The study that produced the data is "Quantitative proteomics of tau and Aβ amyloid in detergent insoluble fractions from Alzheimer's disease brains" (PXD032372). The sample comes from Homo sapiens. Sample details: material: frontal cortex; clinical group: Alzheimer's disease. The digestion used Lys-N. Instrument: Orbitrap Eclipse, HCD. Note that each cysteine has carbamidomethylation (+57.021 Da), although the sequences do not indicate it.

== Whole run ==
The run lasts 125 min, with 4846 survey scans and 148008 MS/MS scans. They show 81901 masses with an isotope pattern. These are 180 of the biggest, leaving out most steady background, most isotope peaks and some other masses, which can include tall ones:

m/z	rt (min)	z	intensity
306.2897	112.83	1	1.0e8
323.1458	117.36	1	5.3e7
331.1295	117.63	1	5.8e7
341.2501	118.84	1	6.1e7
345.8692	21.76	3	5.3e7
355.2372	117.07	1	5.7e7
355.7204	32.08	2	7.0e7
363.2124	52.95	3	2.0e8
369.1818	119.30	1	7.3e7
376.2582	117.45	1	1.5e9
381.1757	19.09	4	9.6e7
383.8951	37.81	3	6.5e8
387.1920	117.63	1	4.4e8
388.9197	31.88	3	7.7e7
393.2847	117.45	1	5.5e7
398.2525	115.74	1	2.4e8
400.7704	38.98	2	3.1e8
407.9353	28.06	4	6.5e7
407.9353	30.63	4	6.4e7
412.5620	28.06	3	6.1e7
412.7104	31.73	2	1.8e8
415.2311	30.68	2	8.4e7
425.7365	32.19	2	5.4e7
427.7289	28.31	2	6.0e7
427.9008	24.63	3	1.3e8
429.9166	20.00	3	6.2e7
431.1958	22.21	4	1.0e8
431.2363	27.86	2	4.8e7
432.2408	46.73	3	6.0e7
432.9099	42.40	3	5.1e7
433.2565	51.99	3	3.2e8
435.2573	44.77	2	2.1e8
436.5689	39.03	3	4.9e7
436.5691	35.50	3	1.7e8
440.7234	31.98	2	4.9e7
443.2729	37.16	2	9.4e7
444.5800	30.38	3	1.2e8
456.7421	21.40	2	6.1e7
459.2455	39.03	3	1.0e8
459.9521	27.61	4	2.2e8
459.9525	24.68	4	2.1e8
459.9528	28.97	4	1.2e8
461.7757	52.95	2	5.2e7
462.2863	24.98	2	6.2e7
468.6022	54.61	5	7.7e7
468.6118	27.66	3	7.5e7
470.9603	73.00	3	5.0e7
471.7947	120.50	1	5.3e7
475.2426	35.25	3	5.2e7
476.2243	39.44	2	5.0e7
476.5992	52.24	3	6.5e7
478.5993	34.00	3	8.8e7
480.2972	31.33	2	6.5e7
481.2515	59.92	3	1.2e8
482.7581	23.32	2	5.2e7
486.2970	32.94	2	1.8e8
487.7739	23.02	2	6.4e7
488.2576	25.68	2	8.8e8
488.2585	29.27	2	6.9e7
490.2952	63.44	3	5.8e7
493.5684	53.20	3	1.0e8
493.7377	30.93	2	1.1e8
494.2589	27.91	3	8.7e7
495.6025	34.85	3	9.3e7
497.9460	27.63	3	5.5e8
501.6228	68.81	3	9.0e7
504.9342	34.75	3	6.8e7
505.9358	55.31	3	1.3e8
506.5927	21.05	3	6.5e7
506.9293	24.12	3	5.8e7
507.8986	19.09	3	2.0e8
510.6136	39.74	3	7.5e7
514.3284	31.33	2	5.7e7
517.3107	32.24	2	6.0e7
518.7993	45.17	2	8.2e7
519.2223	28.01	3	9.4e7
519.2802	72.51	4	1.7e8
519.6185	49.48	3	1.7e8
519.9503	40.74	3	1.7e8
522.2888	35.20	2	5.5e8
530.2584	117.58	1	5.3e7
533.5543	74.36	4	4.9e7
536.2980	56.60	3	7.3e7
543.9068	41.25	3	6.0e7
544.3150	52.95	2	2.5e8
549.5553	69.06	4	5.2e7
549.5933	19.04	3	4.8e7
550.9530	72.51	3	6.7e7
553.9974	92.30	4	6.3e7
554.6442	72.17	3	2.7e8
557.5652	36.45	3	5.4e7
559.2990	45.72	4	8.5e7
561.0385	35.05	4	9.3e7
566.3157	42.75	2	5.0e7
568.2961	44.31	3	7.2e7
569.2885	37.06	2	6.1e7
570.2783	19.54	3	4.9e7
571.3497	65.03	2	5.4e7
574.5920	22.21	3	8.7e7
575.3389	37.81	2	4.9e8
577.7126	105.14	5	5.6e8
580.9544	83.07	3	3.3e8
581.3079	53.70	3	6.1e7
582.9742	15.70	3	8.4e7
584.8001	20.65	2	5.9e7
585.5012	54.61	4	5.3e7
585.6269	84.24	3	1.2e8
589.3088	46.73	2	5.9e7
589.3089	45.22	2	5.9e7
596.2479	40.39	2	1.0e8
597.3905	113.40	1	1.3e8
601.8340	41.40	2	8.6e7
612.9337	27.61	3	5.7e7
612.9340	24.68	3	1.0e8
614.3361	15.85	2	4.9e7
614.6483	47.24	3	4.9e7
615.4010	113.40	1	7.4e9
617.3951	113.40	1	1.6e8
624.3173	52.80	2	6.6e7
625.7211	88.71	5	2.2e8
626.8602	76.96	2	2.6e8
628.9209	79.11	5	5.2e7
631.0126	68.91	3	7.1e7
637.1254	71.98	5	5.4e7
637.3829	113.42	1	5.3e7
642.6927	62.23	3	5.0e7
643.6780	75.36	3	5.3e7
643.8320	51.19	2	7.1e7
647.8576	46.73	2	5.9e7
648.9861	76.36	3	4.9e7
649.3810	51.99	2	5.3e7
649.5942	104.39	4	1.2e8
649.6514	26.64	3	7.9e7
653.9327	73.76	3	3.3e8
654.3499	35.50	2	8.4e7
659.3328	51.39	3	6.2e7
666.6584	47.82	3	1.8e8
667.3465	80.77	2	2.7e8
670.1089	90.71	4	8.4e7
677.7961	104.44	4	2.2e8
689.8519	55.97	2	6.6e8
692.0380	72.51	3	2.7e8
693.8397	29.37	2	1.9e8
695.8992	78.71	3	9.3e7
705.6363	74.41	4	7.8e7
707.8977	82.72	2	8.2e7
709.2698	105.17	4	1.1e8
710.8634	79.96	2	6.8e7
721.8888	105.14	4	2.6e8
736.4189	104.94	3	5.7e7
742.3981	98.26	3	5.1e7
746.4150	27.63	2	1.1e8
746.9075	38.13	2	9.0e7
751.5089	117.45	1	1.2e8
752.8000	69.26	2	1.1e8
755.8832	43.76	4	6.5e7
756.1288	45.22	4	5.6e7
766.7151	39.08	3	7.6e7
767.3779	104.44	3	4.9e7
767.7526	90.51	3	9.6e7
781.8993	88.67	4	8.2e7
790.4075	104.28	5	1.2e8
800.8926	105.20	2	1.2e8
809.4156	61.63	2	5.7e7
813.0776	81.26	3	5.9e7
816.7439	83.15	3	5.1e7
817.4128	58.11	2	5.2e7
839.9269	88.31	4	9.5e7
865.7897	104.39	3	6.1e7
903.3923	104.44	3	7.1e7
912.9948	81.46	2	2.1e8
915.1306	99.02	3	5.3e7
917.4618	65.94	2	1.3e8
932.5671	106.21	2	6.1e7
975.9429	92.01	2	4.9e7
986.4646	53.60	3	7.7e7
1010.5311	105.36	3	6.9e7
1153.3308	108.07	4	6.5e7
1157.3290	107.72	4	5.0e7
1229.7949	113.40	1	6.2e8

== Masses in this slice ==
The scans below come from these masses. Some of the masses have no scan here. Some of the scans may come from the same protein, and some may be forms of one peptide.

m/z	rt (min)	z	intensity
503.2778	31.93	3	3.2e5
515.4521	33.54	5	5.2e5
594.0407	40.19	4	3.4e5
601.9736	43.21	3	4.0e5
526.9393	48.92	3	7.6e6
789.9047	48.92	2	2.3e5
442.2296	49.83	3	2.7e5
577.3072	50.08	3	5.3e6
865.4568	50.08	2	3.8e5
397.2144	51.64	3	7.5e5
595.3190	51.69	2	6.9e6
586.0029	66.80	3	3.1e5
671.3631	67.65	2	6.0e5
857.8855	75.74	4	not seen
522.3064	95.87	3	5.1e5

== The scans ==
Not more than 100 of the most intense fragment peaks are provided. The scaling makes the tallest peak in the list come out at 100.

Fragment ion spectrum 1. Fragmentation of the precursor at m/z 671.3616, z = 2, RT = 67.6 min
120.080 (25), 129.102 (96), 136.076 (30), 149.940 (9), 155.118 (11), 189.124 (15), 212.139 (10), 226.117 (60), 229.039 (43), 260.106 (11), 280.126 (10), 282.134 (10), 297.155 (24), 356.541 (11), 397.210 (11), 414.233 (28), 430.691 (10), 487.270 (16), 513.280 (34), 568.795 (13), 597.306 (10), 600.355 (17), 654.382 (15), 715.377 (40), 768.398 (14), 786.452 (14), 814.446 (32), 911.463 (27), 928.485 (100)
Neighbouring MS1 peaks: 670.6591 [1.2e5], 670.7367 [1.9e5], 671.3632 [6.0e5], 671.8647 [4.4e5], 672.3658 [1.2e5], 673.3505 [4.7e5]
Sequence: KVCVLDVNPQAV
Probability correct: 99%
Alternatives: none close
Source protein: MAGUK p55 subfamily member 2 (MPP2, Q14168)
Peaks accounted for: 189.124 y(2) | 414.233 y(4) | 487.270 b(4) | 600.355 b(5) | 715.377 b(6) | 814.446 b(7) | 928.485 b(8) | 513.280 b(9)^2 | 397.210 y(4)-NH3 | 911.463 b(8)-NH3 | 568.795 b(10)-NH3^2 | 786.452 a(7) | 226.117 int PQ | 260.106 int VC | 297.155 int PQA

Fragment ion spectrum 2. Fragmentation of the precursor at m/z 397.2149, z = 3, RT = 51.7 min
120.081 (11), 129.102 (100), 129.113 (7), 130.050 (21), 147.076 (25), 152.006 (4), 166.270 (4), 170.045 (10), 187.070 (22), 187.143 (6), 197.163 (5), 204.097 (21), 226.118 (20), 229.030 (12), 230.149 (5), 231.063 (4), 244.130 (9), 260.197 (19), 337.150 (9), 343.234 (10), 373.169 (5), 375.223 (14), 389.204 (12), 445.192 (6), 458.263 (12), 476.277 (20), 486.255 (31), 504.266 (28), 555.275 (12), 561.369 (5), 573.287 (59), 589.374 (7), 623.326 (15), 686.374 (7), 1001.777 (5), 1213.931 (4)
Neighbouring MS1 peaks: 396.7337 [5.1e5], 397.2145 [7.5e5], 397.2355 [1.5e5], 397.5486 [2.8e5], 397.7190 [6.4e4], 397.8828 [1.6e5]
Sequence: KTIDDLEDKL
Probability correct: 99%
Alternatives: none close
Source protein: Isoform 2 of Tropomyosin alpha-3 chain (TPM3, P06753-2)
Peaks accounted for: 260.197 y(2) | 375.223 y(3) | 504.266 y(4) | 230.149 b(2) | 343.234 b(3) | 458.263 b(4) | 573.287 b(5) | 686.374 b(6) | 486.255 y(4)-H2O | 555.275 b(5)-H2O | 373.169 int EDK | 445.192 int TIDD

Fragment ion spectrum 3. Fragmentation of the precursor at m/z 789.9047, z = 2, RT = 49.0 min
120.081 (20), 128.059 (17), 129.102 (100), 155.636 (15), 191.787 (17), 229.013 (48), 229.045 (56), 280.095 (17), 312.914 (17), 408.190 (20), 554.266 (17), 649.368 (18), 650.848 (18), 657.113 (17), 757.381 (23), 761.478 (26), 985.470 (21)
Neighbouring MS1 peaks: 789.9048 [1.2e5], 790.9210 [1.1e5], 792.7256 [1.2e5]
Sequence: KTIDDLEDKLKCT
Probability correct: 90%
Alternatives: none close
Source protein: Isoform 2 of Tropomyosin alpha-3 chain (TPM3, P06753-2)
Peaks accounted for: 280.095 y(2) | 408.190 y(3) | 649.368 y(5)

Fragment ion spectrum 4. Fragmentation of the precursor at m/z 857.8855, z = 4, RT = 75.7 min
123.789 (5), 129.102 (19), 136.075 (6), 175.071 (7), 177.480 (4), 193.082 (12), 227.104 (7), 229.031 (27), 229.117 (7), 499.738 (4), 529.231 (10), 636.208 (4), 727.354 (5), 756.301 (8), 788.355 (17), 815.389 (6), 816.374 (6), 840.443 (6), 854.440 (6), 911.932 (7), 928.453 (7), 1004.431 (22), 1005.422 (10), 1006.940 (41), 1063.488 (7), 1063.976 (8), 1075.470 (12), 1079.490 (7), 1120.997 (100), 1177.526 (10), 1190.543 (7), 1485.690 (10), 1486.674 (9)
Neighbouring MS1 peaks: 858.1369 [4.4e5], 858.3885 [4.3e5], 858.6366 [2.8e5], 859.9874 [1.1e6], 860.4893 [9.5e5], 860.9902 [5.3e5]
Sequence: KLAEEEDLFDSAHPEEGDLDLASESTAHAQSS
Probability correct: 90%
Alternatives: none close
Source protein: Scaffold attachment factor B1 (SAFB, Q15424) (or a close relative)
Peaks accounted for: 193.082 y(2) | 529.231 y(5) | 788.355 y(8) | 1004.431 y(10) | 1075.470 y(11) | 815.389 b(7) | 928.453 b(8) | 1485.690 b(13) | 1006.940 b(18)^2 | 1063.488 b(19)^2 | 1120.997 b(20)^2 | 1177.526 b(21)^2 | 1079.490 b(30)^3 | 175.071 y(2)-H2O | 227.104 int PE | 229.117 int DL

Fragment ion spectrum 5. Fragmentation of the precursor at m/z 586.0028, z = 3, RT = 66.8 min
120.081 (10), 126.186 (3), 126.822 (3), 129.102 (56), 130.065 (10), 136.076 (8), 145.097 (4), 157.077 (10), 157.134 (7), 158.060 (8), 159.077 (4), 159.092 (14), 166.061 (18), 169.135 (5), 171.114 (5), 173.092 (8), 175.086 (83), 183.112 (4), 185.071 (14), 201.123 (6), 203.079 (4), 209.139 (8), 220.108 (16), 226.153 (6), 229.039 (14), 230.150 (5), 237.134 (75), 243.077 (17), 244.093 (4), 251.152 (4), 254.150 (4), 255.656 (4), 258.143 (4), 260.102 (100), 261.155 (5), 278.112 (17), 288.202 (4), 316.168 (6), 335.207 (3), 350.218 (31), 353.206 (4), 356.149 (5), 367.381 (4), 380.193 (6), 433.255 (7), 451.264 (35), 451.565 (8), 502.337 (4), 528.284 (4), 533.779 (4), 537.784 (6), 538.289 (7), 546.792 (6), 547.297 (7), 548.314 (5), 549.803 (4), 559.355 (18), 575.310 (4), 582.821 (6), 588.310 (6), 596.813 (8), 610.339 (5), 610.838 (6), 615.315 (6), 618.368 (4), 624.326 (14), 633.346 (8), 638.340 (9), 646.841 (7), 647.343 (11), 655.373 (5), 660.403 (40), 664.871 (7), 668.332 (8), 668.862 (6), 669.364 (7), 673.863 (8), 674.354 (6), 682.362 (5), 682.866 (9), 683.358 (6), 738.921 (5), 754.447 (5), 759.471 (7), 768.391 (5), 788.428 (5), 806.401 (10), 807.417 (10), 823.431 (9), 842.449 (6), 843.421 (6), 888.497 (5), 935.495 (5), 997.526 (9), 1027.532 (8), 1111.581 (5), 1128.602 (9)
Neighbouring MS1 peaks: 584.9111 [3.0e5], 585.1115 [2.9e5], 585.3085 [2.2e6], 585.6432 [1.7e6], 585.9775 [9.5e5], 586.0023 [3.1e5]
Sequence: KTPVTQVNEVTGTLRI
Probability correct: 90%
Alternatives: none close
Source protein: Large ribosomal subunit protein mL49 (MRPL49, Q13405)
Peaks accounted for: 288.202 y(2) | 502.337 y(4) | 559.355 y(5) | 660.403 y(6) | 759.471 y(7) | 888.497 y(8) | 230.150 b(2) | 655.373 b(6) | 754.447 b(7) | 997.526 b(9) | 638.340 b(6)-NH3 | 669.364 b(13)-H2O^2

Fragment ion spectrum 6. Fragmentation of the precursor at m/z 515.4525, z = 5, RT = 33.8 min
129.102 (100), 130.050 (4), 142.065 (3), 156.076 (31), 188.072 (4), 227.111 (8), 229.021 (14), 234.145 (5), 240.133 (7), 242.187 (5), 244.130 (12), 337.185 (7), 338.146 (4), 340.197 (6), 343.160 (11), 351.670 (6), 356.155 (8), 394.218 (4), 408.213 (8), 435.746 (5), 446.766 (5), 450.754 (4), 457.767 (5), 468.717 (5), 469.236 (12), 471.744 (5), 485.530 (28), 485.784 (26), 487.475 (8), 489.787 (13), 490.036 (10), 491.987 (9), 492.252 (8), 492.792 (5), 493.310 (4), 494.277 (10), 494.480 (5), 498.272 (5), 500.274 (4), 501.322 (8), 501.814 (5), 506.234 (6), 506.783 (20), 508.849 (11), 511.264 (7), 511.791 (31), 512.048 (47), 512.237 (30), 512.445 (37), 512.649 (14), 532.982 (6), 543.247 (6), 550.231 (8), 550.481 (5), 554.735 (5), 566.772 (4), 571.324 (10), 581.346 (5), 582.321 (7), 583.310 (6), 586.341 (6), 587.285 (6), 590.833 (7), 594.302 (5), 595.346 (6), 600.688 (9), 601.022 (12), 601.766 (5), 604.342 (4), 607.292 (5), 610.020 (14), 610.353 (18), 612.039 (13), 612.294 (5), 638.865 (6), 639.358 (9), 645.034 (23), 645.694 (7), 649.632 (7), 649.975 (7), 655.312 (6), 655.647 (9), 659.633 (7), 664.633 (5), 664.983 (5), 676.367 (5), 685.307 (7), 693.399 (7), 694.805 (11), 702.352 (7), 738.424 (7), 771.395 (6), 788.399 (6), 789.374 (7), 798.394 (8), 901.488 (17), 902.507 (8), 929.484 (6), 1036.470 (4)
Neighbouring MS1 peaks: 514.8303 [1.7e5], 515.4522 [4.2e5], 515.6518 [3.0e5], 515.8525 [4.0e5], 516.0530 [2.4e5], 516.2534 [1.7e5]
Sequence: KARDACIIEKGEEHCGHLIEAH
Probability correct: 99%
Alternatives: none close
Source protein: Cytochrome c oxidase copper chaperone (COX17, Q14061)
Peaks accounted for: 156.076 y(1) | 227.111 y(2) | 356.155 y(3) | 469.236 y(4) | 582.321 y(5) | 468.717 y(8)^2 | 601.766 y(10)^2 | 694.805 y(12)^2 | 506.234 y(13)^3 | 351.670 b(6)^2 | 408.213 b(7)^2 | 664.633 b(17)^3 | 702.352 b(18)^3 | 338.146 y(3)-H2O | 685.307 b(6)-NH3 | 343.160 b(6)-NH3^2 | 798.394 b(7)-NH3 | 512.048 precursor-NH3^5

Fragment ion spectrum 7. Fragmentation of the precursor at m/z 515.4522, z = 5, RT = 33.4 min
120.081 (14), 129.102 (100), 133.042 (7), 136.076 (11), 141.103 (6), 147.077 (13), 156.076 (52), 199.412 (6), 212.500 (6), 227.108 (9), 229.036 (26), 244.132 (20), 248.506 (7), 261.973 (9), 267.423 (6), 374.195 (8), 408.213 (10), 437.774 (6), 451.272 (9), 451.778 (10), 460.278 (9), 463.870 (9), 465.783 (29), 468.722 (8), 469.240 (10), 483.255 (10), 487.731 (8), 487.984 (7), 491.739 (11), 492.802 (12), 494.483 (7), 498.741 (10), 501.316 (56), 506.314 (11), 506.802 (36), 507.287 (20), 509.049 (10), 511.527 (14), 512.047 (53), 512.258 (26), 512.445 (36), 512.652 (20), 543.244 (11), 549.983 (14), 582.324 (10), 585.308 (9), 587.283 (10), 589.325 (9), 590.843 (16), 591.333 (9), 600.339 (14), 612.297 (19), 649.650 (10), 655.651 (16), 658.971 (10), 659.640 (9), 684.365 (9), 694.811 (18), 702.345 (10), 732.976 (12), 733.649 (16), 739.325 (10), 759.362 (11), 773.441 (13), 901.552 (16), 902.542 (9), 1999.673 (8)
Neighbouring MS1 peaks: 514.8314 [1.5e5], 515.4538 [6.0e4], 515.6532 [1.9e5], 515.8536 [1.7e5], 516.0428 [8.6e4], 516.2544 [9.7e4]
Same precursor as scan 6 and at about the same time. The peaks in common include scan 6's b(7)^2, y(1), y(4), y(5), y(8)^2 and y(12)^2.
Sequence: KARDACIIEKGEEHCGHLIEAH
Probability correct: 90%
Alternatives: none close
Source protein: Cytochrome c oxidase copper chaperone (COX17, Q14061)
Peaks accounted for: 156.076 y(1) | 469.240 y(4) | 582.324 y(5) | 468.722 y(8)^2 | 694.811 y(12)^2 | 702.345 b(6) | 408.213 b(7)^2 | 512.047 precursor-NH3^5 | 133.042 Imm-C(cam)

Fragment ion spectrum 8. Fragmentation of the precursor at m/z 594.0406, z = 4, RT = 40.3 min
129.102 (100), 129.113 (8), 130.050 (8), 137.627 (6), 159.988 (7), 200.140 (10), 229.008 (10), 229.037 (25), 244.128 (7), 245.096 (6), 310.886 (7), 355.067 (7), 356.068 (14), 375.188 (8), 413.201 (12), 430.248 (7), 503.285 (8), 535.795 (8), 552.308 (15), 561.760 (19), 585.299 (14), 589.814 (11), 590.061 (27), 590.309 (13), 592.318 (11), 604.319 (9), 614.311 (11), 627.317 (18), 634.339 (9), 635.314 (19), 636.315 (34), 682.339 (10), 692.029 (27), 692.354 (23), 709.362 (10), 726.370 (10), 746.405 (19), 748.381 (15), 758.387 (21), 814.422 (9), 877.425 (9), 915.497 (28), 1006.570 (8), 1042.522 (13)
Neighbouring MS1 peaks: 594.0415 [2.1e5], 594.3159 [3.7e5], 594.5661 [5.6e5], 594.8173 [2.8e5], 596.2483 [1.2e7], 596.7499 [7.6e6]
Sequence: KKAIEDEGGNPDEIEITSEGNK
Probability correct: 60%
Alternatives: none close
Source protein: Scaffold attachment factor B1 (SAFB, Q15424), if the peptide is right
Peaks accounted for: 748.381 y(7) | 877.425 y(8) | 129.102 b(2)^2 | 814.422 b(7) | 1042.522 b(10) | 244.128 y(2)-NH3

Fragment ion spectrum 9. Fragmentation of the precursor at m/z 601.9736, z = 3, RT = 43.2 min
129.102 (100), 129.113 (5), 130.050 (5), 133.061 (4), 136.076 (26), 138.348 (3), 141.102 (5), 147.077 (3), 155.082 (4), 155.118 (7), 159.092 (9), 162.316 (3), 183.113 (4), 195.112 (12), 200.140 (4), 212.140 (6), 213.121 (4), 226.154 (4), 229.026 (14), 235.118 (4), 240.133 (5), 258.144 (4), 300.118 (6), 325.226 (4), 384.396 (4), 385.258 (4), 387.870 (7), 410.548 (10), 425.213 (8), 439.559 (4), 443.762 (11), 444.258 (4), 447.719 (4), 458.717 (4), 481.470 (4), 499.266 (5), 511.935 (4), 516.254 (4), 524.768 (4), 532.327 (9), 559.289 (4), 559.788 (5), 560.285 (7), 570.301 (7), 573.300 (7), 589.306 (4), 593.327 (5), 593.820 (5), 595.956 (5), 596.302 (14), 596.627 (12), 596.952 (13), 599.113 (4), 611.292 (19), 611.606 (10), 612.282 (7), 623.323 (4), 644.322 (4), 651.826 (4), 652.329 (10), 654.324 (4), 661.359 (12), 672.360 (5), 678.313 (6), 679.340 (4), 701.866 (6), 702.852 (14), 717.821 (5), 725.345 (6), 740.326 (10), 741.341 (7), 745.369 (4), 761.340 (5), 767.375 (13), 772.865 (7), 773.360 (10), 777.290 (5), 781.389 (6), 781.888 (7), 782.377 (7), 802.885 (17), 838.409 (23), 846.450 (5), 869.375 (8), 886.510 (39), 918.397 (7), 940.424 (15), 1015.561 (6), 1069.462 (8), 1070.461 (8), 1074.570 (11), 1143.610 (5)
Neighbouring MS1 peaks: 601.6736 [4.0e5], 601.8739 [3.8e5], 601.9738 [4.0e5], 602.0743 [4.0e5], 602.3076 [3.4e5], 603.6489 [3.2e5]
Sequence: KAAETCQEPKEFRLP
Probability correct: 99%
Alternatives: none close
Source protein: NADH dehydrogenase [ubiquinone] 1 alpha subcomplex assembly factor 4 (NDUFAF4, Q9P032)
Peaks accounted for: 385.258 y(3) | 532.327 y(4) | 661.359 y(5) | 886.510 y(7) | 443.762 y(7)^2 | 1015.561 y(8) | 1143.610 y(9) | 652.329 y(10)^2 | 702.852 y(11)^2 | 767.375 y(12)^2 | 802.885 y(13)^2 | 838.409 y(14)^2 | 200.140 b(2) | 918.397 b(8) | 183.113 b(2)-NH3 | 596.302 precursor-NH3^3 | 129.113 Imm-R

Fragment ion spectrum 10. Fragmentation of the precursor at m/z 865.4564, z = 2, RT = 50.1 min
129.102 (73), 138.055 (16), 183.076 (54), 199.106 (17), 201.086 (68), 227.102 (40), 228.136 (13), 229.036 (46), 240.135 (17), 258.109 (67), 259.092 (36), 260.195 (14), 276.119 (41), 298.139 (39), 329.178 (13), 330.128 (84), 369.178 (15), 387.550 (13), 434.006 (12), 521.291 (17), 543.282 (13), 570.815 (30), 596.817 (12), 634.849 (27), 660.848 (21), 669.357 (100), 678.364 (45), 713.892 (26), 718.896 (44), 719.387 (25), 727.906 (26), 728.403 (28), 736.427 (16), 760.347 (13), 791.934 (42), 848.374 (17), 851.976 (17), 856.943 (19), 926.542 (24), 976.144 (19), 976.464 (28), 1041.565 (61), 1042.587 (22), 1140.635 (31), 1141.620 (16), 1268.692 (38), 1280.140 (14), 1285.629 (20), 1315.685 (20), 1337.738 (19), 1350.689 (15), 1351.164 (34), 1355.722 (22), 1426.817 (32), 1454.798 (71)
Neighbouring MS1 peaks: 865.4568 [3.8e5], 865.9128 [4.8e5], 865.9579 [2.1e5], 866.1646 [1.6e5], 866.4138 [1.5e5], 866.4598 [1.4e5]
Sequence: KEAASRGILDVQSVQE
Probability correct: 99%
Alternatives: none close
Source protein: Small VCP/p97-interacting protein (SVIP, Q8NHG7)
Peaks accounted for: 276.119 y(2) | 329.178 b(3) | 926.542 b(9) | 1041.565 b(10) | 521.291 b(10)^2 | 1140.635 b(11) | 570.815 b(11)^2 | 1268.692 b(12) | 634.849 b(12)^2 | 1355.722 b(13) | 678.364 b(13)^2 | 1454.798 b(14) | 727.906 b(14)^2 | 791.934 b(15)^2 | 258.109 y(2)-H2O | 259.092 y(2)-NH3 | 240.135 b(2)-H2O | 669.357 b(13)-H2O^2 | 718.896 b(14)-H2O^2 | 719.387 b(14)-NH3^2 | 856.943 precursor-NH3^2 | 183.076 int EA-H2O | 201.086 int EA | 228.136 int VQ | 728.403 b(14)^2 13C

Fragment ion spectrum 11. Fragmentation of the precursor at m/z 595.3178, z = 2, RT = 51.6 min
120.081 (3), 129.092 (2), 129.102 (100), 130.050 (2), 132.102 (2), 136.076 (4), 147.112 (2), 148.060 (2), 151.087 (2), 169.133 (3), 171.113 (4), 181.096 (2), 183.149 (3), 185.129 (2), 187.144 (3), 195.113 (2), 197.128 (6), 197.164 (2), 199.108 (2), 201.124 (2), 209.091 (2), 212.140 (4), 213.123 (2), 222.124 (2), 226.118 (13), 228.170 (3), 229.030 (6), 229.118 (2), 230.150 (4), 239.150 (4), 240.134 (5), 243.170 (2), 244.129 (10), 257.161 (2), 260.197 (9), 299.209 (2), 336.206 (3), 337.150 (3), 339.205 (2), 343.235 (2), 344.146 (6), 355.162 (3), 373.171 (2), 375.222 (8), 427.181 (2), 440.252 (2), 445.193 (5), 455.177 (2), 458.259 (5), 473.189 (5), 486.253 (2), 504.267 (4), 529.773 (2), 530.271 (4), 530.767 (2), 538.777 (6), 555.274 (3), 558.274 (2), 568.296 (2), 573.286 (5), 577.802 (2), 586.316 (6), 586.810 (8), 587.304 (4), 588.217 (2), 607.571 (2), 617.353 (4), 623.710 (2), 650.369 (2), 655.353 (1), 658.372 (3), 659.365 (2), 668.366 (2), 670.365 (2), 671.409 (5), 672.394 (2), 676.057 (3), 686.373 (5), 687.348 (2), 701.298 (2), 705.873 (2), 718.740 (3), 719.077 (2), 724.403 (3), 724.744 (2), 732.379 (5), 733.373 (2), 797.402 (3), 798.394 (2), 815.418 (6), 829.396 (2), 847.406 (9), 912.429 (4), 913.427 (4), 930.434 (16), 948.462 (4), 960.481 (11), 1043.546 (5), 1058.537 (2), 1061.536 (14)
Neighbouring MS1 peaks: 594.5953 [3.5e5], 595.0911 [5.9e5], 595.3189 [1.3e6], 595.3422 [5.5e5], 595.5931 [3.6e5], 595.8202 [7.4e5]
The same neutral mass as scan 2, in a different charge state and at about the same time. Shared peaks include scan 2's b(2), b(3), b(4), b(5), b(6), y(2), y(3) and y(4).
Sequence: KTIDDLEDKL
Probability correct: 99%
Alternatives: none close
Source protein: Isoform 2 of Tropomyosin alpha-3 chain (TPM3, P06753-2)
Peaks accounted for: 132.102 y(1) | 260.197 y(2) | 375.222 y(3) | 504.267 y(4) | 617.353 y(5) | 732.379 y(6) | 847.406 y(7) | 960.481 y(8) | 1061.536 y(9) | 230.150 b(2) | 343.235 b(3) | 458.259 b(4) | 573.286 b(5) | 686.373 b(6) | 815.418 b(7) | 930.434 b(8) | 1058.537 b(9) | 529.773 b(9)^2 | 243.170 y(2)-NH3 | 486.253 y(4)-H2O | 829.396 y(7)-H2O | 212.140 b(2)-H2O | 213.123 b(2)-NH3 | 440.252 b(4)-H2O | 555.274 b(5)-H2O | 668.366 b(6)-H2O | 797.402 b(7)-H2O | 798.394 b(7)-NH3 | 912.429 b(8)-H2O | 913.427 b(8)-NH3 | 586.316 precursor-H2O^2 | 586.810 precursor-NH3^2 | 344.146 int IDD | 355.162 int EDK-H2O | 373.171 int EDK | 445.193 int TIDD | 473.189 int DDLE

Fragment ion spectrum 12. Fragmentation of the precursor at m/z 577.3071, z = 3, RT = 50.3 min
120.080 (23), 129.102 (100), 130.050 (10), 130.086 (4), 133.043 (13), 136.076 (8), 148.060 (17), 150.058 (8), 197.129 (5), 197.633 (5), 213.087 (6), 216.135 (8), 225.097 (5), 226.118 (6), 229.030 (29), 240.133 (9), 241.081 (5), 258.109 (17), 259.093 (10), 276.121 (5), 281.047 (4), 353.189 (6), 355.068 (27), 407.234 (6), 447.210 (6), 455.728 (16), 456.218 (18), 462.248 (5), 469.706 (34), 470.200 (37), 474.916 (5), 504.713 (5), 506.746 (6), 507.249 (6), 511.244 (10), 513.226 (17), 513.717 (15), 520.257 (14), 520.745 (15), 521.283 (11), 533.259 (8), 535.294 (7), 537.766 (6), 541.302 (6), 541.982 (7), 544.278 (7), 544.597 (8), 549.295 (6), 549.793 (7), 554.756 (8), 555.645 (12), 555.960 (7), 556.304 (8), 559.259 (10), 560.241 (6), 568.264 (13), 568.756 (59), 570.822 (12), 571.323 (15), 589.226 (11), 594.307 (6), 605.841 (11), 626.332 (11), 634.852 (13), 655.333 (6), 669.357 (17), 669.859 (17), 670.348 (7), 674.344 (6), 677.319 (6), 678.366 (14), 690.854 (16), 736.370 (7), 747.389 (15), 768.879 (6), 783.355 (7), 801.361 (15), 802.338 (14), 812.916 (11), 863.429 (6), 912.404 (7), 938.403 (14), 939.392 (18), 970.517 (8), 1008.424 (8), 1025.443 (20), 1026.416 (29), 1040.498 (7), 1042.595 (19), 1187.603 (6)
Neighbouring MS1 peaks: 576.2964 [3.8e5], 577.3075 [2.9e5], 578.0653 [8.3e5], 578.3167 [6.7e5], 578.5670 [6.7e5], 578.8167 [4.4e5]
Same neutral mass as scan 10, at another charge and at about the same time. Shared peaks include scan 10's b(10)^2, b(11)^2, b(12)^2, b(13)^2 and y(2).
Sequence: KEAASRGILDVQSVQE
Probability correct: 90%
Alternatives: none close
Source protein: Small VCP/p97-interacting protein (SVIP, Q8NHG7)
Peaks accounted for: 148.060 y(1) | 276.121 y(2) | 407.234 b(8)^2 | 521.283 b(10)^2 | 570.822 b(11)^2 | 634.852 b(12)^2 | 678.366 b(13)^2 | 130.050 y(1)-H2O | 258.109 y(2)-H2O | 259.093 y(2)-NH3 | 240.133 b(2)-H2O | 626.332 b(6)-NH3 | 669.357 b(13)-H2O^2 | 669.859 b(13)-NH3^2 | 571.323 b(11)^2 13C

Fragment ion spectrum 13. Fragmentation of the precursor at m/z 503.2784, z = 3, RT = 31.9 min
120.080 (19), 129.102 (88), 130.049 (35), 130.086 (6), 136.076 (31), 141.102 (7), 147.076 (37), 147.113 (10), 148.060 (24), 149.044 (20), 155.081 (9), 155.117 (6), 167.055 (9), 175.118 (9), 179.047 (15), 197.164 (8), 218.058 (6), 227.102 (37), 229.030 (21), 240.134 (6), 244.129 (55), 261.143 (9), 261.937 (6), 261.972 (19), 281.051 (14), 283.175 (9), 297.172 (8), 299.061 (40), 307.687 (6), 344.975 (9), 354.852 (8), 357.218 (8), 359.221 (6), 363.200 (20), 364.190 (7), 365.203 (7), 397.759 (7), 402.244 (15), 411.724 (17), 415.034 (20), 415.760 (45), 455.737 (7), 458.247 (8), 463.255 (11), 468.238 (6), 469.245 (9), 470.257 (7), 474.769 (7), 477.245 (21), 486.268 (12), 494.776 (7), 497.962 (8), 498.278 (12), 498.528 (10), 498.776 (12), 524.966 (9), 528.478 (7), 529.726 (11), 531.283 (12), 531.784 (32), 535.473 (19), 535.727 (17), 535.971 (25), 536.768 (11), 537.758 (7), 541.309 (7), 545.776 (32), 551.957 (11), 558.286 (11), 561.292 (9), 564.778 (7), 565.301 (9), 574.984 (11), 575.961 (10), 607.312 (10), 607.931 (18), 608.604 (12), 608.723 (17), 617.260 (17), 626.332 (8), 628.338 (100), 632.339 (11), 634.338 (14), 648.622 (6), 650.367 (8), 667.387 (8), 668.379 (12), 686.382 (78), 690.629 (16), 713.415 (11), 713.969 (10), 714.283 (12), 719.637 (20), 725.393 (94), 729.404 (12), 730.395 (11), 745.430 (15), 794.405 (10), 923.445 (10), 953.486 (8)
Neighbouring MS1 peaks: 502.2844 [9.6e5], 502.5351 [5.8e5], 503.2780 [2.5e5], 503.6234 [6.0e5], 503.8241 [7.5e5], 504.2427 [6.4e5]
Sequence: KQIATSGPPPEGGLR
Probability correct: 99%
Alternatives: none close
Source protein: Small VCP/p97-interacting protein (SVIP, Q8NHG7)
Peaks accounted for: 175.118 y(1) | 402.244 y(4) | 531.283 y(5) | 628.338 y(6) | 725.393 y(7) | 363.200 y(7)^2 | 411.724 y(8)^2 | 626.332 y(13)^2 | 686.382 b(7) | 240.134 b(2)-NH3 | 120.080 b(2)-H2O^2 | 668.379 b(7)-H2O

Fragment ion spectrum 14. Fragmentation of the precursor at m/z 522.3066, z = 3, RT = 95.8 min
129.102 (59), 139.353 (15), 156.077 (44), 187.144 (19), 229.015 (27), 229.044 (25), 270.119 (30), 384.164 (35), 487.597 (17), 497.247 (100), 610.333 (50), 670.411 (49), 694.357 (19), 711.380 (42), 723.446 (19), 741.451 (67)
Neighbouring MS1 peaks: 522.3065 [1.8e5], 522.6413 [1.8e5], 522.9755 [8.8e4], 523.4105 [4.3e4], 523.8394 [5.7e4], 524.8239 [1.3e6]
Sequence: KISIVEALTLLNNH
Probability correct: 99%
Alternatives: none close
Source protein: NADH dehydrogenase [ubiquinone] 1 alpha subcomplex assembly factor 4 (NDUFAF4, Q9P032)
Peaks accounted for: 156.077 y(1) | 270.119 y(2) | 384.164 y(3) | 497.247 y(4) | 610.333 y(5) | 711.380 y(6) | 670.411 b(6) | 741.451 b(7) | 694.357 y(6)-NH3 | 723.446 b(7)-H2O

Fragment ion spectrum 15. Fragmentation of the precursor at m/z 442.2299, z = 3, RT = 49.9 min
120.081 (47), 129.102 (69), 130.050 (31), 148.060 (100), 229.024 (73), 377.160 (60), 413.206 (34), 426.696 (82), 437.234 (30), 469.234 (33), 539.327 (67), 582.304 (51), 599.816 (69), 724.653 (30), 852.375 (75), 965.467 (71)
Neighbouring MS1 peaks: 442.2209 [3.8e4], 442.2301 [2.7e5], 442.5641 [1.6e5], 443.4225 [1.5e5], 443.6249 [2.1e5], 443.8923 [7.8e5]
Sequence: KEHDQDVLVLE
Probability correct: 90%
Alternatives: none close
Source protein: Rap guanine nucleotide exchange factor 4 (RAPGEF4, Q8WZA2)
Peaks accounted for: 148.060 y(1) | 377.160 b(6)^2 | 852.375 b(7) | 426.696 b(7)^2 | 965.467 b(8) | 130.050 y(1)-H2O

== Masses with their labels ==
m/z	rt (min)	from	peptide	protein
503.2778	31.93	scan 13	KQIATSGPPPEGGLR	SVIP
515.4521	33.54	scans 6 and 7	KARDACIIEKGEEHCGHLIEAH	COX17
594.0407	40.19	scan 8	KKAIEDEGGNPDEIEITSEGNK (uncertain)	SAFB, if the peptide is right
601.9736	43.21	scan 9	KAAETCQEPKEFRLP	NDUFAF4
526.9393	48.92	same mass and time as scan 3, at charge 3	KTIDDLEDKLKCT	TPM3
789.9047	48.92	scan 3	KTIDDLEDKLKCT	TPM3
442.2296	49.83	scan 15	KEHDQDVLVLE	RAPGEF4
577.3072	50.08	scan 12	KEAASRGILDVQSVQE	SVIP
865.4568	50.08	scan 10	KEAASRGILDVQSVQE	SVIP
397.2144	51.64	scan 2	KTIDDLEDKL	TPM3
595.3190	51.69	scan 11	KTIDDLEDKL	TPM3
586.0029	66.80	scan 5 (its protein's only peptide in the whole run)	KTPVTQVNEVTGTLRI	MRPL49 (rests on one peptide)
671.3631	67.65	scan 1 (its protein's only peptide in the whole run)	KVCVLDVNPQAV	MPP2 (rests on one peptide)
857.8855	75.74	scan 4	KLAEEEDLFDSAHPEEGDLDLASESTAHAQSS	SAFB (or a close relative)
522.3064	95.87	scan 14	KISIVEALTLLNNH	NDUFAF4

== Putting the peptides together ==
- Scans 2, 3 and 11: 2 peptides of Isoform 2 of Tropomyosin alpha-3 chain (TPM3, P06753-2). These scans cover residues 215-227 of its 248 residues.
- Scans 9 and 14: 2 peptides of NADH dehydrogenase [ubiquinone] 1 alpha subcomplex assembly factor 4 (NDUFAF4, Q9P032). These scans cover residues 82-96 and 113-126 of its 175 residues.
- Scans 10, 12 and 13: 2 peptides of Small VCP/p97-interacting protein (SVIP, Q8NHG7). These scans cover residues 34-49 and 59-73 of its 77 residues.